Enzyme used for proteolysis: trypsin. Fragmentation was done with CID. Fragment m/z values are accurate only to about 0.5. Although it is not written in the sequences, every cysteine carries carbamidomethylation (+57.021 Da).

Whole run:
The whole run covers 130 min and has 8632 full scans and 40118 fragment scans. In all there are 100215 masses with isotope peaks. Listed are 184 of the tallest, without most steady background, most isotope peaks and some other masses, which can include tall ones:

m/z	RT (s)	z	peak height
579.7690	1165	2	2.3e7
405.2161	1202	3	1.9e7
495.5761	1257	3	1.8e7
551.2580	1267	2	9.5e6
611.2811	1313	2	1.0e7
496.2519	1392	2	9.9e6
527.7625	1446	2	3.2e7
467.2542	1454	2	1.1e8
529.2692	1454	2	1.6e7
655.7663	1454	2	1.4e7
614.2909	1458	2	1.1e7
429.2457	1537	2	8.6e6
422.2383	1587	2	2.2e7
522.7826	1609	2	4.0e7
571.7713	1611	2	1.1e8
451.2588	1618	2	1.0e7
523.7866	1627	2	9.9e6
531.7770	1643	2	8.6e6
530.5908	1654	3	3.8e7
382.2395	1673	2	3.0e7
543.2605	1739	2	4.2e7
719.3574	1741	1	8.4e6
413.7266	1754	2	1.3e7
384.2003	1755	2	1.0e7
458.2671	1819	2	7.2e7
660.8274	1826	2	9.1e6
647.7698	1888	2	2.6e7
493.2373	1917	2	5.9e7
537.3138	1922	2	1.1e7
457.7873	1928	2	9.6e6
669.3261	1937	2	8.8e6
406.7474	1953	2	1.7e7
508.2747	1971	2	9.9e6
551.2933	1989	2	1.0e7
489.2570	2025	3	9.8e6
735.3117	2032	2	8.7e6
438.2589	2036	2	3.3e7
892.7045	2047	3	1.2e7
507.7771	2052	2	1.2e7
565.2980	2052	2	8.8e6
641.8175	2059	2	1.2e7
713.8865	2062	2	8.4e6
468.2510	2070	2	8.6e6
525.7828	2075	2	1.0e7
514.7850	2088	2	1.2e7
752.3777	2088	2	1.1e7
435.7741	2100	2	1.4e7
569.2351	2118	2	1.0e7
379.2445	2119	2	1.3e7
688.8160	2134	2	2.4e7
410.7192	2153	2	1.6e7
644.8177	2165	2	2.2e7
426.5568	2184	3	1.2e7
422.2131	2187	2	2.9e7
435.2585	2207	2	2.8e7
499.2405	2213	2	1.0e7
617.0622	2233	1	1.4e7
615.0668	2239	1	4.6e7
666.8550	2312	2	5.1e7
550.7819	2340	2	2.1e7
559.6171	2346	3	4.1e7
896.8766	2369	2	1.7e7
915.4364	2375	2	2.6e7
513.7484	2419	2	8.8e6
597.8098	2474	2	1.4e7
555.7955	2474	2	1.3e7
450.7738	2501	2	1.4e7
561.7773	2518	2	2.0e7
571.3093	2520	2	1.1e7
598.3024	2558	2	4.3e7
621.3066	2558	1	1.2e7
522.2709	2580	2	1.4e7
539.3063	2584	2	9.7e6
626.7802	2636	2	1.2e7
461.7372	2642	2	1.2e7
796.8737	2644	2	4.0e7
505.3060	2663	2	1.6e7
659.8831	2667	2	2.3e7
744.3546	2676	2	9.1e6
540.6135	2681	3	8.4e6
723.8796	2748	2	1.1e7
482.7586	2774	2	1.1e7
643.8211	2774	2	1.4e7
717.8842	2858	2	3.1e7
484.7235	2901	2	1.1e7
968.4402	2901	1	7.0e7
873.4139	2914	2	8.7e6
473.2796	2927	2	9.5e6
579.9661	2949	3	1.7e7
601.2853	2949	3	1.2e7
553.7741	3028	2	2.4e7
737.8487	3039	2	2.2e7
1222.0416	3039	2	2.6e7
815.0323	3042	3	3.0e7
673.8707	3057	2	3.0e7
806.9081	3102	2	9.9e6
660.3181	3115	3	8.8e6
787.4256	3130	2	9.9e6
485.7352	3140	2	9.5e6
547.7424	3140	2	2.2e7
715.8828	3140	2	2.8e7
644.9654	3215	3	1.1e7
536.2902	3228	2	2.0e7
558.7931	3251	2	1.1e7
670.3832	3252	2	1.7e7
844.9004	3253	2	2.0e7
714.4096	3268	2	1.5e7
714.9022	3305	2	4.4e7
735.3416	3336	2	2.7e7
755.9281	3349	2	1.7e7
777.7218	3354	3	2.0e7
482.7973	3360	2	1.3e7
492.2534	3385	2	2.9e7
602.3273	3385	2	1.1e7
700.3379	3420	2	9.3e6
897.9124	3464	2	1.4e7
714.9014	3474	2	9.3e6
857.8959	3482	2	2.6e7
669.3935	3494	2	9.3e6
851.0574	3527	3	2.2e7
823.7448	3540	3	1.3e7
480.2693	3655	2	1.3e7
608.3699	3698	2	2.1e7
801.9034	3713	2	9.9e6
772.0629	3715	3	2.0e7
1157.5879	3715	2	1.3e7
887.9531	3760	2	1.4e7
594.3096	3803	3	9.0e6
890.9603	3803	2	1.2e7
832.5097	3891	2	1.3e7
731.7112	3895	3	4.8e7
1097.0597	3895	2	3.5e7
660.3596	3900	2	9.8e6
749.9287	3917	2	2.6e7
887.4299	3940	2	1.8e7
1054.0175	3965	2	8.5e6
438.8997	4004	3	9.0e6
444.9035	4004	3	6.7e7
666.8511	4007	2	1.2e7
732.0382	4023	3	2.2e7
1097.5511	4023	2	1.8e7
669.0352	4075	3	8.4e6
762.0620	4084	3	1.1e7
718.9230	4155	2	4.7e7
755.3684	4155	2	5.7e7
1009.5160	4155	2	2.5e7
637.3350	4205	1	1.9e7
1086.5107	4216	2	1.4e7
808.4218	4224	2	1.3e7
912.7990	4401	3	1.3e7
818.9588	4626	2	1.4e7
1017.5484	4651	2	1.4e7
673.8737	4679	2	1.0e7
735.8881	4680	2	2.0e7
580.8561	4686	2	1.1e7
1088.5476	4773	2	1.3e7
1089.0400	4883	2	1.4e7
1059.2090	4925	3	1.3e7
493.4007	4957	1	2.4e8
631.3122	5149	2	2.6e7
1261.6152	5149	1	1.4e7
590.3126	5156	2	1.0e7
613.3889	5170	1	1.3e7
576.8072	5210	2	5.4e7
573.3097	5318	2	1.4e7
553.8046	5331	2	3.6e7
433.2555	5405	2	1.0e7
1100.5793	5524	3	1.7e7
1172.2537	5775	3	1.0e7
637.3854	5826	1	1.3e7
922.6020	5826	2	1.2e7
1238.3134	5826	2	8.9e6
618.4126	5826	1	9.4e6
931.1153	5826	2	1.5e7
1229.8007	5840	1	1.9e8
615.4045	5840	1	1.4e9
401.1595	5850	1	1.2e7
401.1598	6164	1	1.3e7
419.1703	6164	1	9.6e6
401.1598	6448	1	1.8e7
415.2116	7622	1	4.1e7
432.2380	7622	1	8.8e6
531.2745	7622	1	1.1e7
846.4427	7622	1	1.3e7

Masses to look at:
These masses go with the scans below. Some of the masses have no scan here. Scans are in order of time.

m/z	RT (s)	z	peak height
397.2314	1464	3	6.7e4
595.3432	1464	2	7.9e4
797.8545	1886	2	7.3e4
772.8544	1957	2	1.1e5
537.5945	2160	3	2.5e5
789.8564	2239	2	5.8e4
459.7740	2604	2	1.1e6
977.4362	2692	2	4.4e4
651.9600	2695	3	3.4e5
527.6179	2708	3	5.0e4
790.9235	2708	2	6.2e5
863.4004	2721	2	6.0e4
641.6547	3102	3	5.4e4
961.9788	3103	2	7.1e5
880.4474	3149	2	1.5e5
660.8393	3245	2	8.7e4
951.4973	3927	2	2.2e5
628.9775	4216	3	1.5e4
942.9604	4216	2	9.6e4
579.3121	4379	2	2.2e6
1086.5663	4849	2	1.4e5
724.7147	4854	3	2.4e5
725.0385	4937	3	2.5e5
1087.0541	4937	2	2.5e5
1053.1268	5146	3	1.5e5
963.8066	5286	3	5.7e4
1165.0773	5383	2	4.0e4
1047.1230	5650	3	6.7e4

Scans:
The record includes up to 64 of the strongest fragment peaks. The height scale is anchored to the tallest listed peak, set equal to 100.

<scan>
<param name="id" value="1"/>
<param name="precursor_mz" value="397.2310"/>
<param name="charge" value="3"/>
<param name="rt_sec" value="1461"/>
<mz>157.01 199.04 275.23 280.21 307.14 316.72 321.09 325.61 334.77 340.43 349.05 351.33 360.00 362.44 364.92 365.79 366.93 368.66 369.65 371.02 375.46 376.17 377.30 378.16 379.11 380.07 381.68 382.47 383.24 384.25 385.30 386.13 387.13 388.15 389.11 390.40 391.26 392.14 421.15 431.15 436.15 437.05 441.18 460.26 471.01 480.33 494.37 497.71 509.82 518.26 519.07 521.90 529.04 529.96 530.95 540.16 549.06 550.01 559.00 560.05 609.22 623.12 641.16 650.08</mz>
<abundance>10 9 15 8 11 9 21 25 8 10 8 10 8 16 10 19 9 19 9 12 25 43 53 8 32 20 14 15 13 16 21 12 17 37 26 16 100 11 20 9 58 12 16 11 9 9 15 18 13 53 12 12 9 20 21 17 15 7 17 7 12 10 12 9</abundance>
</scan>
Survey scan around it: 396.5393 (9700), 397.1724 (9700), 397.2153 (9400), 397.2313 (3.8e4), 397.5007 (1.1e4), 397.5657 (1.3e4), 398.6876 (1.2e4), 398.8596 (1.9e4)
Candidate peptides:
#1 KNVVVTISSDK 0.98
Labelled peaks:
ion	m/z
y3	349.05
y4	436.15
y5²⁺	275.23
y7²⁺	375.46
b4	441.18
prec-H2O³⁺	391.26
y4 iso1	437.05

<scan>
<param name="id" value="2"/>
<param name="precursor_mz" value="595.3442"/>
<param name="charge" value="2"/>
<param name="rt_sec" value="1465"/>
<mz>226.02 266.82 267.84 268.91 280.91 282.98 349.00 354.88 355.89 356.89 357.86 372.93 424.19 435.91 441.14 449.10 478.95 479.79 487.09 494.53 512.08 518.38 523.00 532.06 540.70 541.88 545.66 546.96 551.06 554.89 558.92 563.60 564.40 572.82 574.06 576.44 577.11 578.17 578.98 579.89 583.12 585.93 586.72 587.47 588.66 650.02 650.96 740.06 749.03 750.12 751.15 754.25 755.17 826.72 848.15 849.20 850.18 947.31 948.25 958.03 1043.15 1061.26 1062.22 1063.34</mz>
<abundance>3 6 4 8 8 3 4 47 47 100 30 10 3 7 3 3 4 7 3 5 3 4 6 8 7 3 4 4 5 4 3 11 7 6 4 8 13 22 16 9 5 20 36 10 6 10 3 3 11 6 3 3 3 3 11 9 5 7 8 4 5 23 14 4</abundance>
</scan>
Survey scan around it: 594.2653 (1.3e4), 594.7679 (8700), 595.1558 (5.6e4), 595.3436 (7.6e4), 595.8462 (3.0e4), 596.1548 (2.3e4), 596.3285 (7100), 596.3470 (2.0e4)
Same neutral mass as scan 1, in a different charge state and at about the same time. The peaks in common include that scan's b4, y3 and y4.
Candidate peptides:
#1 KNVVVTISSDK 0.99
Labelled peaks:
ion	m/z
y3	349.00
y4	435.91
y6	650.02
y7	749.03
y8	848.15
y9	947.31
y10	1061.26
b4	441.14
b7	754.25
y5-NH3	532.06
b5-NH3	523.00
prec-H2O²⁺	585.93
y6 iso1	650.96
y7 iso1	750.12
y10 iso1	1062.22

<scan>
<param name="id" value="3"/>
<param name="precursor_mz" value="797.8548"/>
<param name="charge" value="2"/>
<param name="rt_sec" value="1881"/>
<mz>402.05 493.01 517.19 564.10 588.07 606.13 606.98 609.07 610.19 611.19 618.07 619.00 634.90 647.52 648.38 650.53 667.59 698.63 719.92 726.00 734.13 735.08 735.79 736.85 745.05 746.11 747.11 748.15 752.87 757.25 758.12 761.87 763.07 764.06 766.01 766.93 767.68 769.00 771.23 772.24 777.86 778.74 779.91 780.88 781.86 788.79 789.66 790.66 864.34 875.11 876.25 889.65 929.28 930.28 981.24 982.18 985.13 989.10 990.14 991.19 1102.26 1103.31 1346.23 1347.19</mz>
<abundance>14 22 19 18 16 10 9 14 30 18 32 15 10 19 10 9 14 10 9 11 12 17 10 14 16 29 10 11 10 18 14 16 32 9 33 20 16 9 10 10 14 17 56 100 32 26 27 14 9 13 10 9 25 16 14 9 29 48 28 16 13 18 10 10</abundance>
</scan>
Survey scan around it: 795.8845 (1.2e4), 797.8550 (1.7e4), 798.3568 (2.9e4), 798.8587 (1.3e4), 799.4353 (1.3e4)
Candidate peptides:
#1 TM[Oxidation]DEINEQTDNLR 0.99
Labelled peaks:
ion	m/z
y3	402.05
y4	517.19
y5	618.07
y6	746.11
y7	875.11
y8	989.10
y9	1102.26
y11	1346.23
b4	493.01
b5	606.13
b6	719.92
b5-H2O	588.07
prec-H2O²⁺	788.79
y5 iso1	619.00
y6 iso1	747.11
y8 iso1	990.14
y11 iso1	1347.19

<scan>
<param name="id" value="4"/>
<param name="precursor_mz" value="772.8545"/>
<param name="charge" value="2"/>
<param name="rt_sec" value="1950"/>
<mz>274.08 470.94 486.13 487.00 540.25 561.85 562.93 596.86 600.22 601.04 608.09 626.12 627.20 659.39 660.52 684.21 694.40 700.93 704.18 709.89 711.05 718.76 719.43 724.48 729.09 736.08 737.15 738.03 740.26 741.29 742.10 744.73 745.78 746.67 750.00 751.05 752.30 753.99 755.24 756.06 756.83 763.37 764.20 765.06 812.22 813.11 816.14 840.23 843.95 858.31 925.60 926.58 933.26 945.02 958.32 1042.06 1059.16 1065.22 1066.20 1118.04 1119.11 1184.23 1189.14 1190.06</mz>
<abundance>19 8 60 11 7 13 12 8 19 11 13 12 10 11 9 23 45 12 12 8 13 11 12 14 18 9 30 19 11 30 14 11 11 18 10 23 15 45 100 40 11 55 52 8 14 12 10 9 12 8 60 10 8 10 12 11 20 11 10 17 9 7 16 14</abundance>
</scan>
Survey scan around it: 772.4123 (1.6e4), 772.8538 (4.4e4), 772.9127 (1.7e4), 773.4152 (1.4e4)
Candidate peptides:
#1 LLEACNDENPDVR 0.99
Labelled peaks:
ion	m/z
y2	274.08
y4	486.13
y5	600.22
y6	729.09
y8	958.32
y9	1118.04
y10	1189.14
b6	700.93
b7	816.14
b8	945.02
b9	1059.16
prec-H2O²⁺	763.37
y4 iso1	487.00
y9 iso1	1119.11
y10 iso1	1190.06

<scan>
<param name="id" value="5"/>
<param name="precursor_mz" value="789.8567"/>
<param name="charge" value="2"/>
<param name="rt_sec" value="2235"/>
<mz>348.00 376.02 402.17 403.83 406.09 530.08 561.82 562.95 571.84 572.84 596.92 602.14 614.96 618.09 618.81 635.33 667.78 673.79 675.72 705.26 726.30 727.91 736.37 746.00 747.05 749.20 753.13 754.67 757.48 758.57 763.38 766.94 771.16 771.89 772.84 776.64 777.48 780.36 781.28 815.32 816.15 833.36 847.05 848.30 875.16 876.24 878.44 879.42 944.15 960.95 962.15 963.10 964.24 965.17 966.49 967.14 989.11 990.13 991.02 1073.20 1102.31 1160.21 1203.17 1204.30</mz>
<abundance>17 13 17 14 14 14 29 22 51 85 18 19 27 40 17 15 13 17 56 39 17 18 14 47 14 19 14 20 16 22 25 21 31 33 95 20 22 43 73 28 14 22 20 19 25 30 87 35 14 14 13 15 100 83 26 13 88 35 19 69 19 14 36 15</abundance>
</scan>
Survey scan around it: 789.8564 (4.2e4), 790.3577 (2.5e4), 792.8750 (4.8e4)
Against scan 3, this peptide measures about 16.00 Da lighter. Recurring here: that scan's y3, y5, y6, y7, y8 and y9.
Candidate peptides:
#1 TMDEINEQTDNLR 0.99
Labelled peaks:
ion	m/z
y3	402.17
y5	618.09
y6	746.00
y7	875.16
y8	989.11
y9	1102.31
y11²⁺	673.79
b3	348.00
b8	960.95
b5-H2O	571.84
b8-NH3	944.15
b10-NH3	1160.21
prec-H2O²⁺	780.36
y6 iso1	747.05
y8 iso1	990.13

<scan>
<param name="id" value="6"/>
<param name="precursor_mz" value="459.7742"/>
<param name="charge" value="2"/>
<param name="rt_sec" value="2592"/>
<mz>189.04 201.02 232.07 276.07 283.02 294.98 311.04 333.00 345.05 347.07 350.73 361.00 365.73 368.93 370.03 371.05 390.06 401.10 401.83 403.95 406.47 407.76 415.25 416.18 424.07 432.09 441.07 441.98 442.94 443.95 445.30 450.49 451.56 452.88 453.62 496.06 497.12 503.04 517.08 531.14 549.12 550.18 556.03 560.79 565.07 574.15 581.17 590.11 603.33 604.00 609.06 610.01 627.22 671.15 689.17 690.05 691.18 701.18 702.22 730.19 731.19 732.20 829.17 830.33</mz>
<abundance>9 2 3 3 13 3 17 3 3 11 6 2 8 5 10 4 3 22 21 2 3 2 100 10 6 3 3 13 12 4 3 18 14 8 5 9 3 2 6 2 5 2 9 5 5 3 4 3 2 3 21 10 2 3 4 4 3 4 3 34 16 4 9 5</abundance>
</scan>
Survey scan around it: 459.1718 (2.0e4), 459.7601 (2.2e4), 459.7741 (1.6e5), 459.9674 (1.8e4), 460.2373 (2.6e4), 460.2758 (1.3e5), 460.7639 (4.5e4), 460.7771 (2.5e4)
Candidate peptides:
#1 KQLFGGVVA 0.50
Labelled peaks:
ion	m/z
y2	189.04
y4	345.05
y5	401.83
y6	549.12
b3	370.03
b4	517.08
b5	574.15
b7	730.19
b8	829.17
b8²⁺	415.25
b5-H2O	556.03
prec-H2O²⁺	450.49
y6 iso1	550.18
b7 iso1	731.19
b8 iso1	830.33

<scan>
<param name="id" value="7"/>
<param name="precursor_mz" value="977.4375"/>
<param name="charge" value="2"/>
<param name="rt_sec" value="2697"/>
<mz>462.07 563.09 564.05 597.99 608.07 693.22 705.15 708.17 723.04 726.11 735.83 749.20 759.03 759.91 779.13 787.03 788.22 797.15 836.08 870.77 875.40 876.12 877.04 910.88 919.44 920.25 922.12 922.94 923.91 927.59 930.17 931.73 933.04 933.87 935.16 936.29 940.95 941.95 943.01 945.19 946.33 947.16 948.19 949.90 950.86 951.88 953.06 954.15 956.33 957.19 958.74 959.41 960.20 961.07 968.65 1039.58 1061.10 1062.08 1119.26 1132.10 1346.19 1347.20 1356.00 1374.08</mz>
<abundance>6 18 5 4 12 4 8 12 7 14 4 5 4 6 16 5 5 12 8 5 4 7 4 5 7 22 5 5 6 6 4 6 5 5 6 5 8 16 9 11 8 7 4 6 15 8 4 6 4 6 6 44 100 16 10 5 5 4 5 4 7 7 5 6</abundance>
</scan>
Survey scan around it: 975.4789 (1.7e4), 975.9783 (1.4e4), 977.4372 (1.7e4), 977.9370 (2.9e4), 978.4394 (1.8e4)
Candidate peptides:
#1 VGLGYDHNYVLDCGDEK 0.90
Labelled peaks:
ion	m/z
y5	608.07
y6	723.04
y7	836.08
y8	935.16
y6-H2O	705.15
a5	462.07

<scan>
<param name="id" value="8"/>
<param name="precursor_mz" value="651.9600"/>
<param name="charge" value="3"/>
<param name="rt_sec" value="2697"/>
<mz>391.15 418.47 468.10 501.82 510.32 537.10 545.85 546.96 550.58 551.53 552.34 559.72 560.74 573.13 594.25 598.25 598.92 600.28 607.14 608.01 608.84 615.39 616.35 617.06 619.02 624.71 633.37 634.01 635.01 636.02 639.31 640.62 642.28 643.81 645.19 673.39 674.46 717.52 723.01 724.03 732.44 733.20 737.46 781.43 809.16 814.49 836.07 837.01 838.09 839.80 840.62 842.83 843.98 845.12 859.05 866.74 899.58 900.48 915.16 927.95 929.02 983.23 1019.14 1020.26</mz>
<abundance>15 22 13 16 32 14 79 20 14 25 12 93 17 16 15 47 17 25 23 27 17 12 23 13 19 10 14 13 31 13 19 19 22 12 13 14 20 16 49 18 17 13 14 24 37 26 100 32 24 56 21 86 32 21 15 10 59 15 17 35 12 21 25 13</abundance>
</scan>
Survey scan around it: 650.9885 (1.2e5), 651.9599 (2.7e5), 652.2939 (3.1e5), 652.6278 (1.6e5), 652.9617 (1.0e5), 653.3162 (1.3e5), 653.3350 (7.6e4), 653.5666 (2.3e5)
Same neutral mass as scan 7, at another charge and at about the same time. Shared peaks include scan 7's y5, y6 and y7.
Candidate peptides:
#1 VGLGYDHNYVLDCGDEK 0.99
Labelled peaks:
ion	m/z
y3	391.15
y5	608.01
y6	723.01
y7	836.07
y8²⁺	468.10
y14²⁺	842.83
y15²⁺	899.58
y16²⁺	927.95
b9	1019.14
b9²⁺	510.32
b10²⁺	559.72
b11²⁺	616.35
b15²⁺	839.80
y6 iso1	724.03
y7 iso1	837.01
b9 iso1	1020.26

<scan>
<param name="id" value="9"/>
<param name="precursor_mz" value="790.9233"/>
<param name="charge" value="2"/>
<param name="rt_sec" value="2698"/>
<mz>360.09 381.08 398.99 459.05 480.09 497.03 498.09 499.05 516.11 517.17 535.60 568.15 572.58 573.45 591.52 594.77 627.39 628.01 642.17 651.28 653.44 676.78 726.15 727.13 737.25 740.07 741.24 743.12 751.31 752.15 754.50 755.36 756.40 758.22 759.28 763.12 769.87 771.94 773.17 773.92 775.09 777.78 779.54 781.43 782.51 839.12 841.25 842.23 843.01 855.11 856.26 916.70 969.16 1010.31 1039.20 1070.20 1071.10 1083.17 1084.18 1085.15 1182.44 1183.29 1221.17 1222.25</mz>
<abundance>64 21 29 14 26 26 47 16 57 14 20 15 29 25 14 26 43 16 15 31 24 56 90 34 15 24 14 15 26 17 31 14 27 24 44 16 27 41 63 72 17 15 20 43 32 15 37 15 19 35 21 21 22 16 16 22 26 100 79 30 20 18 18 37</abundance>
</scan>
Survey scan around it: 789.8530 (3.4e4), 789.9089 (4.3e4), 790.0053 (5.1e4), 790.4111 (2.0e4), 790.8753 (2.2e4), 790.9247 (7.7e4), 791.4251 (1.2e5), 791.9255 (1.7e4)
Candidate peptides:
#1 EVVAVNQDPLGVQGR 0.99
Labelled peaks:
ion	m/z
y3	360.09
y4	459.05
y5	516.11
y7	726.15
y8	841.25
y9	969.16
y10	1083.17
y11	1182.44
y12²⁺	627.39
y13²⁺	676.78
b4	398.99
b5	498.09
b7	740.07
b8	855.11
b4-H2O	381.08
b5-H2O	480.09
prec-H2O²⁺	781.43
b5 iso1	499.05
y5 iso1	517.17
y7 iso1	727.13
b7 iso1	741.24
y8 iso1	842.23
b8 iso1	856.26
y10 iso1	1084.18
y11 iso1	1183.29

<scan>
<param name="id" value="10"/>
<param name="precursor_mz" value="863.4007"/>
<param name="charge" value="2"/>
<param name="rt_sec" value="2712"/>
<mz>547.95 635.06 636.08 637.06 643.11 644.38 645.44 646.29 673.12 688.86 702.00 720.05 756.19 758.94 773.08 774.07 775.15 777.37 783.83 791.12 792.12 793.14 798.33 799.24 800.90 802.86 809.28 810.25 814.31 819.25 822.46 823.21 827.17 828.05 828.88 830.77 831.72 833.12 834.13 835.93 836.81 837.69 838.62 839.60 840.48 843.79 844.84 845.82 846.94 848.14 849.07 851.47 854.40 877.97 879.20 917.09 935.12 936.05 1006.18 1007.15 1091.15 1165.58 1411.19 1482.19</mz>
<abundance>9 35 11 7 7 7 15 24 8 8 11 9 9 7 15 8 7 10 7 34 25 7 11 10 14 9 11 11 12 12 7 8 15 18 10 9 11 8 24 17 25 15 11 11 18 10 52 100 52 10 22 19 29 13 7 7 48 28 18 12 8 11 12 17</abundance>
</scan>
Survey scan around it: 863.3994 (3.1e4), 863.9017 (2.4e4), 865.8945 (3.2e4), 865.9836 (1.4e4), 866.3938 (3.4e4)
Candidate peptides:
#1 SYVQELAGSGVSDEER 0.90
Labelled peaks:
ion	m/z
y4	547.95
y5	635.06
y9	935.12
y10	1006.18
y13²⁺	688.86
b6	720.05
b11	1091.15
y7-H2O or b7-H2O	773.08
y7 or b7	791.12
prec-H2O²⁺	854.40
y5 iso1	636.08
y9 iso1	936.05
y10 iso1	1007.15

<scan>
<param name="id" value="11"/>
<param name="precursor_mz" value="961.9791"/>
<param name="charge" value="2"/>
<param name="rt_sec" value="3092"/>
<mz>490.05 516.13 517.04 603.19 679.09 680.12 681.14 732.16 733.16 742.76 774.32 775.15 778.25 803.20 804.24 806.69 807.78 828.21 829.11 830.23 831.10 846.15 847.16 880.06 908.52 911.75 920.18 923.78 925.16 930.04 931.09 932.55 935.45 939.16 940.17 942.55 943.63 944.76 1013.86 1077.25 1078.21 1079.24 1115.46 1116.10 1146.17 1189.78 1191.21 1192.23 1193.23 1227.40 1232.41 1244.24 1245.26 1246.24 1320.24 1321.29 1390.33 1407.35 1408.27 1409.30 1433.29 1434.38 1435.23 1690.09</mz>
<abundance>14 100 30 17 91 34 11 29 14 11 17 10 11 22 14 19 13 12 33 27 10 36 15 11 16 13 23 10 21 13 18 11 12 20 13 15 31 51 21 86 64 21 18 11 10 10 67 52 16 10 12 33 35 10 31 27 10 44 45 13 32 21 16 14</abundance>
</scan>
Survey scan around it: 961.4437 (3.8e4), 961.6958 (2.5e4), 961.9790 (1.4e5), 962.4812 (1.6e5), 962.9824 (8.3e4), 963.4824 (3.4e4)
Candidate peptides:
#1 VYGAVLENPSDVYPNASK 0.99
Labelled peaks:
ion	m/z
y5	516.13
y6	679.09
y7	778.25
y10	1077.25
y11	1191.21
y12	1320.24
y13	1433.29
b5	490.05
b6	603.19
b7	732.16
b8	846.15
b12	1244.24
b13	1407.35
b8-H2O	828.21
b8-NH3	829.11
b9-H2O	925.16
b12-NH3	1227.40
b13-NH3	1390.33
y5 iso1	517.04
y6 iso1	680.12
b7 iso1	733.16
b8 iso1	847.16
y10 iso1	1078.21
y11 iso1	1192.23
y12 iso1	1321.29
b13 iso1	1408.27
y13 iso1	1434.38

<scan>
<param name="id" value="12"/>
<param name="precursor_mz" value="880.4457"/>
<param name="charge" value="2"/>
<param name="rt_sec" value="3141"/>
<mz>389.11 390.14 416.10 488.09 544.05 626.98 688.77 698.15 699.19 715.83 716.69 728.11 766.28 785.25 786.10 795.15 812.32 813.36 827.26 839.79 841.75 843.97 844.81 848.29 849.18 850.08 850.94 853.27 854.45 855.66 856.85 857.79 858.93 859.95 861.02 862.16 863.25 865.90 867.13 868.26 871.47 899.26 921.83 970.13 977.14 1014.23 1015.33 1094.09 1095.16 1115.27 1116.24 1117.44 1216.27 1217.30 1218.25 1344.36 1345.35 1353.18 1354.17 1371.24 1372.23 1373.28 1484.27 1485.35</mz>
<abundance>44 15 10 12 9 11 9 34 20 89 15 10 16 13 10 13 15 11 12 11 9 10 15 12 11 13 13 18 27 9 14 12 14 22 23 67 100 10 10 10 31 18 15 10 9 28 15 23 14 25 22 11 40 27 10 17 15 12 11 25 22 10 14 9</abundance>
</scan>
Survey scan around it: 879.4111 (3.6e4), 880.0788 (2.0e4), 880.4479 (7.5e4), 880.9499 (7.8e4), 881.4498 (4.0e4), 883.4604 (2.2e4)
Candidate peptides:
#1 TAGWQTTDSNPLVIEK 0.99
Labelled peaks:
ion	m/z
y3	389.11
y4	488.09
y6	698.15
y7	812.32
y8	899.26
y9	1014.23
y10	1115.27
y11	1216.27
y12	1344.36
b4	416.10
b5	544.05
b8	861.02
b13	1371.24
b14	1484.27
y7-NH3	795.15
b6-H2O	626.98
b7-H2O	728.11
b8-NH3	843.97
prec-H2O²⁺	871.47
y3 iso1	390.14
y6 iso1	699.19
y9 iso1	1015.33
y10 iso1	1116.24
y11 iso1	1217.30
y12 iso1	1345.35
b13 iso1	1372.23
b14 iso1	1485.35

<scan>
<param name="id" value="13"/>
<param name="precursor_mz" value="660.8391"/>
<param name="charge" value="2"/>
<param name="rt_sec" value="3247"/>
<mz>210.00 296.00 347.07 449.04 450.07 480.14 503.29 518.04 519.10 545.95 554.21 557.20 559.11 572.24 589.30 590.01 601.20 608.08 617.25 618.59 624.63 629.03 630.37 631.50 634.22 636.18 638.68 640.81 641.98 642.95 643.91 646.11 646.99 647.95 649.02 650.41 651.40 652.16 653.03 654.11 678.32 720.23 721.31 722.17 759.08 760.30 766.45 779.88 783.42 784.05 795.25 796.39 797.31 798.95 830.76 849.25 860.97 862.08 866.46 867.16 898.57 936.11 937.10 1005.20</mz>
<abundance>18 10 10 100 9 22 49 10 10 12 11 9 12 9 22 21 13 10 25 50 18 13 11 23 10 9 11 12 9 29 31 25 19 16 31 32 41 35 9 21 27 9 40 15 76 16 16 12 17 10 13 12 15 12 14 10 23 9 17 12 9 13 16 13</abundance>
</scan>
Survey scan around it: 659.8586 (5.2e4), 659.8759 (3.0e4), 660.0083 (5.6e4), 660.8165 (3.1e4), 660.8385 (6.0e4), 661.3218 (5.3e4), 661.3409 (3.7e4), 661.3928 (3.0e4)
Candidate peptides:
#1 AAIESEMEILSK 0.90
Labelled peaks:
ion	m/z
y3	347.07
y5	589.30
y6	720.23
y7	849.25
y10²⁺	590.01
b6	601.20
prec-H2O²⁺	651.40

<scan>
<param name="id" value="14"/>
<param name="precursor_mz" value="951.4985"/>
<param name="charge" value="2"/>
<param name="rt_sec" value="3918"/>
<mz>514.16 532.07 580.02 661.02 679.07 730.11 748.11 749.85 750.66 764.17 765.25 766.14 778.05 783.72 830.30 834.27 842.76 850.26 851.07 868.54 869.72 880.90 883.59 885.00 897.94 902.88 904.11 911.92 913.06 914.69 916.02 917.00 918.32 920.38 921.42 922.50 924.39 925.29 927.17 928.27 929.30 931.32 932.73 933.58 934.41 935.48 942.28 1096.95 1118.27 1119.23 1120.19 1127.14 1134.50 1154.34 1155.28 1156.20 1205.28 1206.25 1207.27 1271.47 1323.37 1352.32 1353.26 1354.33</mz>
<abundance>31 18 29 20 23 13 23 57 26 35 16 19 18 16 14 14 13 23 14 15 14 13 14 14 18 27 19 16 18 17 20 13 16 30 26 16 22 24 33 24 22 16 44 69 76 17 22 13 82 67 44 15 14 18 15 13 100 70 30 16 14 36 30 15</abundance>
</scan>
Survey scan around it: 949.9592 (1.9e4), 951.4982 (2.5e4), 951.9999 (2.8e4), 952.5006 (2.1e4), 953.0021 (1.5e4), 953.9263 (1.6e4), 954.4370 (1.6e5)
Candidate peptides:
#1 FSITTFSPTGVAITSSGTK 0.90
Labelled peaks:
ion	m/z
y6	580.02
y8	764.17
y10	920.38
y12	1118.27
y13	1205.28
y14	1352.32
y17²⁺	834.27
b5-H2O	532.07
b6-H2O	679.07
b7-H2O	766.14
prec-H2O²⁺	942.28
y8 iso1	765.25
y12 iso1	1119.23
y13 iso1	1206.25
y14 iso1	1353.26

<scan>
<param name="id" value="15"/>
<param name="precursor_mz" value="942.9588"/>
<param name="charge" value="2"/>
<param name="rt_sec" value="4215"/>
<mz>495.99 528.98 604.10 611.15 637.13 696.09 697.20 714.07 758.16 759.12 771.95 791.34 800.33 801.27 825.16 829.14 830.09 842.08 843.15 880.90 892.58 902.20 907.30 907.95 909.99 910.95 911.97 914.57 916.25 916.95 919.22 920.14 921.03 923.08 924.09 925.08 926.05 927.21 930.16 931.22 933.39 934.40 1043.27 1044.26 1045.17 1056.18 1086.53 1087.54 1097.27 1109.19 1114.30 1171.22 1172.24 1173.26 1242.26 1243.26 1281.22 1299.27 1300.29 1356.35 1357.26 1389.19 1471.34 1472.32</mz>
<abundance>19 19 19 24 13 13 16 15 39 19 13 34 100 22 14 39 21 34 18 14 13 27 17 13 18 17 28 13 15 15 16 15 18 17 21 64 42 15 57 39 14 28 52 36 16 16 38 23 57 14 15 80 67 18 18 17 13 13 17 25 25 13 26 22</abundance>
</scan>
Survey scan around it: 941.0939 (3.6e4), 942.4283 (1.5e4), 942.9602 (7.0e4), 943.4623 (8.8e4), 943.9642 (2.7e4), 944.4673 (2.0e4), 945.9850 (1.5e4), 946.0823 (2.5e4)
Candidate peptides:
#1 WVQDGGAGALTAFDFTTK 0.99
Labelled peaks:
ion	m/z
y4	495.99
y5	611.15
y6	758.16
y7	829.14
y8	930.16
y9	1043.27
y10	1114.30
y11	1171.22
y12	1242.26
y13	1299.27
y14	1356.35
y15	1471.34
y16²⁺	800.33
b4	528.98
b7	714.07
b9	842.08
b11	1056.18
b14	1389.19
b7-H2O	696.09
b9-NH3	825.16
b12-H2O	1109.19
y6 iso1	759.12
y7 iso1	830.09
b9 iso1	843.15
y8 iso1	931.22
y9 iso1	1044.26
y11 iso1	1172.24
y12 iso1	1243.26
y14 iso1	1357.26
y15 iso1	1472.32

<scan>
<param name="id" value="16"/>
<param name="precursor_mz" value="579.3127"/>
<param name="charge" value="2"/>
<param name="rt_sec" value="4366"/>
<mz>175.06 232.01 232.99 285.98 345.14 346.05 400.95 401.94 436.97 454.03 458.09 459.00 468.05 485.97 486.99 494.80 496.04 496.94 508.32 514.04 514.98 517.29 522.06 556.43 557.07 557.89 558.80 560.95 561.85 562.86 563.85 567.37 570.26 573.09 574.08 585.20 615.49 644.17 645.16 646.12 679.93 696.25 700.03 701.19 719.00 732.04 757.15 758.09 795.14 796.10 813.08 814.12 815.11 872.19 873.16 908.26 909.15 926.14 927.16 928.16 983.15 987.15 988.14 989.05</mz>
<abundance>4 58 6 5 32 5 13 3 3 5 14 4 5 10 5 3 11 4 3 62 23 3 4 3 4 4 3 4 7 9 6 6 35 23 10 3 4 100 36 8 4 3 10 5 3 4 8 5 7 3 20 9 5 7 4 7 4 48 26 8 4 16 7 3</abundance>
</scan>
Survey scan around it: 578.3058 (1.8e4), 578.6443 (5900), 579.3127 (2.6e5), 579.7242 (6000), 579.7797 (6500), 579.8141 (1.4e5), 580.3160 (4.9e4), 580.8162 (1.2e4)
Candidate peptides:
#1 GLDDIADLLGR 0.99
Labelled peaks:
ion	m/z
y1	175.06
y2	232.01
y3	345.14
y4	458.09
y5	573.09
y6	644.17
y7	757.15
y8	872.19
y9	987.15
b3	285.98
b4	400.95
b5	514.04
b6	585.20
b7	700.03
b8	813.08
b9	926.14
b10	983.15
b5-H2O	496.04
b8-H2O	795.14
b9-H2O	908.26
prec-H2O²⁺	570.26
b4 iso1	401.94
y4 iso1	459.00
b5-H2O iso1	496.94
b5 iso1	514.98
y5 iso1	574.08
y6 iso1	645.16
b7 iso1	701.19
y7 iso1	758.09
b8-H2O iso1	796.10
b8 iso1	814.12
y8 iso1	873.16
b9-H2O iso1	909.15
b9 iso1	927.16
y9 iso1	988.14

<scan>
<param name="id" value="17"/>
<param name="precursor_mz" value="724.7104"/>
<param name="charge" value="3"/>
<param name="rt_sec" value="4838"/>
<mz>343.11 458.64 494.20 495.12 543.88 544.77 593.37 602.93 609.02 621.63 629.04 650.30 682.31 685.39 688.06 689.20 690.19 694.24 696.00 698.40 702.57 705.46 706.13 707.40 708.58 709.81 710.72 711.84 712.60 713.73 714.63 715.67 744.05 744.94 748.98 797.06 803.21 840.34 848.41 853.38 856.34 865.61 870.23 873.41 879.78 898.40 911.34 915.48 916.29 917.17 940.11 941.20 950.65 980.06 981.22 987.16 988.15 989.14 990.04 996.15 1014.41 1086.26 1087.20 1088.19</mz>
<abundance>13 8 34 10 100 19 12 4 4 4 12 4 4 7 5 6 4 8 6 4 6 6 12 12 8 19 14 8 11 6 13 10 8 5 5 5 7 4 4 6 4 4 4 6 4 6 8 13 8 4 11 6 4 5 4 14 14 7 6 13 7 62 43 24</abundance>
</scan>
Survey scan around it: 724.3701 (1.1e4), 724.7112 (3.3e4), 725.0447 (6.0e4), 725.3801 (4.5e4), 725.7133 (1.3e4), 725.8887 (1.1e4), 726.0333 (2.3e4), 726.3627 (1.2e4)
Candidate peptides:
#1 VDCPLFAIAVPGDFNGGVPVK 0.90
Labelled peaks:
ion	m/z
y3	343.11
y12²⁺	593.37
y13²⁺	629.04
b7	803.21
b8²⁺	458.64
b9	987.16
b9²⁺	494.20
b18²⁺	915.48
y11²⁺ or b10²⁺	543.88
y11 or b10	1086.26

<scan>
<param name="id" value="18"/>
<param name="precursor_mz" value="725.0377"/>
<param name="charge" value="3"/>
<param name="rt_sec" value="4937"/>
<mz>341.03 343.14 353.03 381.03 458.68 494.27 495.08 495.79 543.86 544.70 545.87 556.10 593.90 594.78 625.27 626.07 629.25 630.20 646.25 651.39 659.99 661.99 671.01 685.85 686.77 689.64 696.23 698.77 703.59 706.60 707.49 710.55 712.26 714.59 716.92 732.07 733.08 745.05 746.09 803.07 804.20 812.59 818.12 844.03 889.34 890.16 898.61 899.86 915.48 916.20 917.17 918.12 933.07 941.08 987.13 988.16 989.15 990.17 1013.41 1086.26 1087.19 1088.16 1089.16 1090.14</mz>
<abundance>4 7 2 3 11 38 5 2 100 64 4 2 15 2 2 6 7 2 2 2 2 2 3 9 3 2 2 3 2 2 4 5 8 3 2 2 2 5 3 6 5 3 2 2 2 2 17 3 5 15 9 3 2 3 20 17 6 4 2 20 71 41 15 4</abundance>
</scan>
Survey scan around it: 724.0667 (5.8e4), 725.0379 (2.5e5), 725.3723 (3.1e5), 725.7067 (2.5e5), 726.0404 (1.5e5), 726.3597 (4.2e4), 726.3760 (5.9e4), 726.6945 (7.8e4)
Against scan 17, this peptide measures about 0.98 Da heavier. Shared peaks include scan 17's b7, b8²⁺, b9, b9²⁺ and y13²⁺.
Candidate peptides:
#1 VDCPLFAIAVPGDFN[Deamidated]GGVPVK 0.95
Labelled peaks:
ion	m/z
y6	556.10
y7	671.01
y8	818.12
y11	1087.19
y12²⁺	593.90
y13²⁺	629.25
y14²⁺	685.85
y18²⁺	899.86
b6	732.07
b7	803.07
b8²⁺	458.68
b9	987.13
b9²⁺	494.27
b10	1086.26
y15-H2O²⁺	712.26
b10²⁺ or y11²⁺	543.86
y11 iso1	1088.16

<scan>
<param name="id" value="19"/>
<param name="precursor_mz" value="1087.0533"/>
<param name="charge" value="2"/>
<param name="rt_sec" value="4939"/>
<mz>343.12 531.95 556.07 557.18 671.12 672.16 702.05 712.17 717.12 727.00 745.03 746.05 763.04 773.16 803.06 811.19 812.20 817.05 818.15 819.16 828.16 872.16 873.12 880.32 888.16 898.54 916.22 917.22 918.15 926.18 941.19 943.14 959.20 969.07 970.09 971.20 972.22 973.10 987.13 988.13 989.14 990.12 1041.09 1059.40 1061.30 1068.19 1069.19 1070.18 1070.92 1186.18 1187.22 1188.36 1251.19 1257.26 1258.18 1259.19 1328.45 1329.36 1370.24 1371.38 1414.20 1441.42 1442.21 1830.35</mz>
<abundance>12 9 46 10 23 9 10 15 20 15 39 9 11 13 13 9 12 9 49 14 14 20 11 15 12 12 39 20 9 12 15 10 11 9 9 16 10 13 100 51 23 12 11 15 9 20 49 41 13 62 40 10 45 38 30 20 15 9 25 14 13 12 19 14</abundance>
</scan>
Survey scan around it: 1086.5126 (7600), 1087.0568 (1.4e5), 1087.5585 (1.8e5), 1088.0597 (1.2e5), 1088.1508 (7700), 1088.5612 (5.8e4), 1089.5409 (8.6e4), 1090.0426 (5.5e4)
Same neutral mass as scan 18, at another charge and at about the same time. Shared peaks include scan 18's b7, b9, y6, y7 and y8.
Candidate peptides:
#1 VDCPLFAIAVPGDFN[Deamidated]GGVPVK 0.70
Labelled peaks:
ion	m/z
y3	343.12
y6	556.07
y7	671.12
y8	818.15
y12	1186.18
y13	1257.26
y14	1370.24
y15	1441.42
b7	803.06
b8	916.22
b9	987.13
y10-NH3	973.10
b9-H2O	969.07
b10-H2O	1068.19
a8	888.16
a9	959.20
y6 iso1	557.18
y7 iso1	672.16
y8 iso1	819.16
b8 iso1	917.22
b9 iso1	988.13
y12 iso1	1187.22
y13 iso1	1258.18
y14 iso1	1371.38

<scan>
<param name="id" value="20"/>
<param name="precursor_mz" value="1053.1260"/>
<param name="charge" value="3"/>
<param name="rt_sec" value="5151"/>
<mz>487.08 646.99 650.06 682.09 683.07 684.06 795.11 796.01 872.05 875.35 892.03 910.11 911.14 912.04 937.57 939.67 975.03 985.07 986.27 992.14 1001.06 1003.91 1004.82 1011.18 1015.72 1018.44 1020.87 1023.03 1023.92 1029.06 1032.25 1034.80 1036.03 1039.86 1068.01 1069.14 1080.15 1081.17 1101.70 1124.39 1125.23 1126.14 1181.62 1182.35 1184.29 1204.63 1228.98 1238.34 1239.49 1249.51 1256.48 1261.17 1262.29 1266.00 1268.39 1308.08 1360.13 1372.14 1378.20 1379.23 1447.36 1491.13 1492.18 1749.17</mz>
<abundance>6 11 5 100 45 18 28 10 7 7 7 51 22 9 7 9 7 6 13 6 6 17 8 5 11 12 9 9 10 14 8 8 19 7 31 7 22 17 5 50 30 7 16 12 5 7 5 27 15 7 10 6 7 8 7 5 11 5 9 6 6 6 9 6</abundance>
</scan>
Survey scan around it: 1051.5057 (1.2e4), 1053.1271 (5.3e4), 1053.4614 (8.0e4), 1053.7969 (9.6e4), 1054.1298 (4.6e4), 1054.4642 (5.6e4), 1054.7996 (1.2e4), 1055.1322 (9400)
Candidate peptides:
#1 Q[Deamidated]EVECPDDQYILDAAEEAGIDLPYSCR 0.40
#2 QEVECPDDQ[Deamidated]YILDAAEEAGIDLPYSCR 0.25
Labelled peaks (best match):
ion	m/z
y5	682.09
y6	795.11
y7	910.11
y8	1023.03
y9	1080.15
y22²⁺	1256.48
b4	487.08
b5	646.99
b11	1378.20
b16²⁺	939.67
b17²⁺	1003.91
b19²⁺	1068.01
b20²⁺	1124.39
b21²⁺	1181.62
b22²⁺	1238.34
b26²⁺	1492.18
y7-H2O	892.03
y11-H2O	1262.29
y5 iso1	683.07
y6 iso1	796.01
y7 iso1	911.14
y9 iso1	1081.17
b11 iso1	1379.23

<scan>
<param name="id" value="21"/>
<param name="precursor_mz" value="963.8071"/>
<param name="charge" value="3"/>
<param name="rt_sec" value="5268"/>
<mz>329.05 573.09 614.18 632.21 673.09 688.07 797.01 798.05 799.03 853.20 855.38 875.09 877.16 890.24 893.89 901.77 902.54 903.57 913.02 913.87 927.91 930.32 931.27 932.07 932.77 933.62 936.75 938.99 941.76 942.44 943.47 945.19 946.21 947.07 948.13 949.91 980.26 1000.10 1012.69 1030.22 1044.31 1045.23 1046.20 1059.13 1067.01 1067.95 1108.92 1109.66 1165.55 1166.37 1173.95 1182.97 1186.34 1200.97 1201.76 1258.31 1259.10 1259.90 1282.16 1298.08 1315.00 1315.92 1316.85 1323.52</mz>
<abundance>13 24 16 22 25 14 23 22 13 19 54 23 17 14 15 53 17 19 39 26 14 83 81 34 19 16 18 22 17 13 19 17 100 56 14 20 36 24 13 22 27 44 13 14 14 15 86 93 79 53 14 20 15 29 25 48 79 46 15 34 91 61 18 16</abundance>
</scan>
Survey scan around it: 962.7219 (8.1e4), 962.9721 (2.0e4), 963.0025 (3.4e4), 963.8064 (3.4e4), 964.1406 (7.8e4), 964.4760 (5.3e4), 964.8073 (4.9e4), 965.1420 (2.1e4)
Candidate peptides:
#1 M[Oxidation]IIDAIEEVGGIFVVTADHGNAEDMVK 0.90
Labelled peaks:
ion	m/z
y11	1186.34
y17²⁺	901.77
y18²⁺	930.32
y19²⁺	980.26
y21²⁺	1108.92
y22²⁺	1165.55
y23²⁺	1200.97
y24²⁺	1259.10
y25²⁺	1315.00
b18-H2O²⁺	936.75

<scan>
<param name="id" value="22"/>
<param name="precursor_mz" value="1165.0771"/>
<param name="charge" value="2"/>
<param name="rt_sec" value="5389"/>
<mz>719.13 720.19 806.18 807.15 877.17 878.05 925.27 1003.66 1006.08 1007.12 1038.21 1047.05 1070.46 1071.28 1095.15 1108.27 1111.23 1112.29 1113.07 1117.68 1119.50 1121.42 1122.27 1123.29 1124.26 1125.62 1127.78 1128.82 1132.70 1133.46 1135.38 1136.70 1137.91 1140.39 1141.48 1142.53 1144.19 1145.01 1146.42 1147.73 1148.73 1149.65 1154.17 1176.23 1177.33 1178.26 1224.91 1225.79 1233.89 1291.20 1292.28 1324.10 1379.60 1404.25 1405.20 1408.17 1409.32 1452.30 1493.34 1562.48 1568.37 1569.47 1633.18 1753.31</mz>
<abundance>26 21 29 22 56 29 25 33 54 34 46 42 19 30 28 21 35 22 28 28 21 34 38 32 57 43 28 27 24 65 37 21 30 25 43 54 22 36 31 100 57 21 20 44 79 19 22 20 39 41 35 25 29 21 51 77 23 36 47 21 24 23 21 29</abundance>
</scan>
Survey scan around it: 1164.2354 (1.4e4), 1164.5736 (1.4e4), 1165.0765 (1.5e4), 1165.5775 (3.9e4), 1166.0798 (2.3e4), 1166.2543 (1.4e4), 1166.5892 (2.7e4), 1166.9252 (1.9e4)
Candidate peptides:
#1 YEAVIDAYLDGLEASGLSDLSK 0.90
Labelled peaks:
ion	m/z
y7	719.13
y8	806.18
y9	877.17
y10	1006.08
y11	1119.50
y12	1176.23
y13	1291.20
y14	1404.25
b8	925.27
b9	1038.21
b13	1452.30
y9 iso1	878.05
y10 iso1	1007.12
y13 iso1	1292.28

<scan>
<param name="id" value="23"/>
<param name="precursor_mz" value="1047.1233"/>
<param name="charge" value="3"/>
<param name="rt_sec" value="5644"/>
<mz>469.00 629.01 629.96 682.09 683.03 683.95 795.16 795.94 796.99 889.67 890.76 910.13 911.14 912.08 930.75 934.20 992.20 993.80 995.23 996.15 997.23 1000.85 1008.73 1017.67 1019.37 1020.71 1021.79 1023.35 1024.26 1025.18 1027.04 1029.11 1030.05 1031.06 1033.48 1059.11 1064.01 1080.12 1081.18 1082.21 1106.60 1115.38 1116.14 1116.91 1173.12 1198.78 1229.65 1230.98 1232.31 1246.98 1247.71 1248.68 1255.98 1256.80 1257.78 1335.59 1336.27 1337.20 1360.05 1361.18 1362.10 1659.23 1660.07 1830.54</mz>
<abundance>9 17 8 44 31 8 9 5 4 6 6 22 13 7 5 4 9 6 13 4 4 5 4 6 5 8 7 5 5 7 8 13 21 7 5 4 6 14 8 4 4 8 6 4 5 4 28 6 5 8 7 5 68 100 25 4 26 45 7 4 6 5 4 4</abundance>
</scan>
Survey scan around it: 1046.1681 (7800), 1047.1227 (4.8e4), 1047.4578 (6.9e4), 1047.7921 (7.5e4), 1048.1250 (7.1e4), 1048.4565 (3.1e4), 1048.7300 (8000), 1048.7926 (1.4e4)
Candidate peptides:
#1 [Gln->pyro-Glu]-QEVECPDDQYILDAAEEAGIDLPYSCR 0.90
Labelled peaks:
ion	m/z
y5	682.09
y6	795.16
y7	910.13
y8	1023.35
y16²⁺	890.76
y22²⁺	1255.98
y23²⁺	1336.27
b4	469.00
b5	629.01
b17²⁺	995.23
b18²⁺	1030.05
b20²⁺	1115.38
b22²⁺	1229.65
y18-H2O²⁺	1019.37
y22-H2O²⁺	1246.98
b5 iso1	629.96
y7 iso1	911.14

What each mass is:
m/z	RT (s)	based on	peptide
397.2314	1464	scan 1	KNVVVTISSDK
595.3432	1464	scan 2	KNVVVTISSDK
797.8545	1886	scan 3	TM[Oxidation]DEINEQTDNLR
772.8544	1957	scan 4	LLEACNDENPDVR
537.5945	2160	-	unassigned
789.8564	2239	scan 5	TMDEINEQTDNLR
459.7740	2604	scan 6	KQLFGGVVA (uncertain)
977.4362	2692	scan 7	VGLGYDHNYVLDCGDEK
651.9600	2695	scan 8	VGLGYDHNYVLDCGDEK
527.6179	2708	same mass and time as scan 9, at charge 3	EVVAVNQDPLGVQGR
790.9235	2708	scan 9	EVVAVNQDPLGVQGR
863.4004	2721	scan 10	SYVQELAGSGVSDEER
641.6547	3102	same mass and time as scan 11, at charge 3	VYGAVLENPSDVYPNASK
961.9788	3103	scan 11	VYGAVLENPSDVYPNASK
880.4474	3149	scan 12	TAGWQTTDSNPLVIEK
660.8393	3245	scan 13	AAIESEMEILSK
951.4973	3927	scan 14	FSITTFSPTGVAITSSGTK
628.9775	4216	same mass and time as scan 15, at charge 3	WVQDGGAGALTAFDFTTK
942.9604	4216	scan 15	WVQDGGAGALTAFDFTTK
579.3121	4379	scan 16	GLDDIADLLGR
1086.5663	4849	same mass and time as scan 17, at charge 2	VDCPLFAIAVPGDFNGGVPVK
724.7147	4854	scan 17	VDCPLFAIAVPGDFNGGVPVK
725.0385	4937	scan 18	VDCPLFAIAVPGDFN[Deamidated]GGVPVK
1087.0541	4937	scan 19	VDCPLFAIAVPGDFN[Deamidated]GGVPVK (uncertain)
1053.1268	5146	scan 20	Q[Deamidated]EVECPDDQYILDAAEEAGIDLPYSCR (only a guess)
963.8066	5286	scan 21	M[Oxidation]IIDAIEEVGGIFVVTADHGNAEDMVK
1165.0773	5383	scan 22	YEAVIDAYLDGLEASGLSDLSK
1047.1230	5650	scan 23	[Gln->pyro-Glu]-QEVECPDDQYILDAAEEAGIDLPYSCR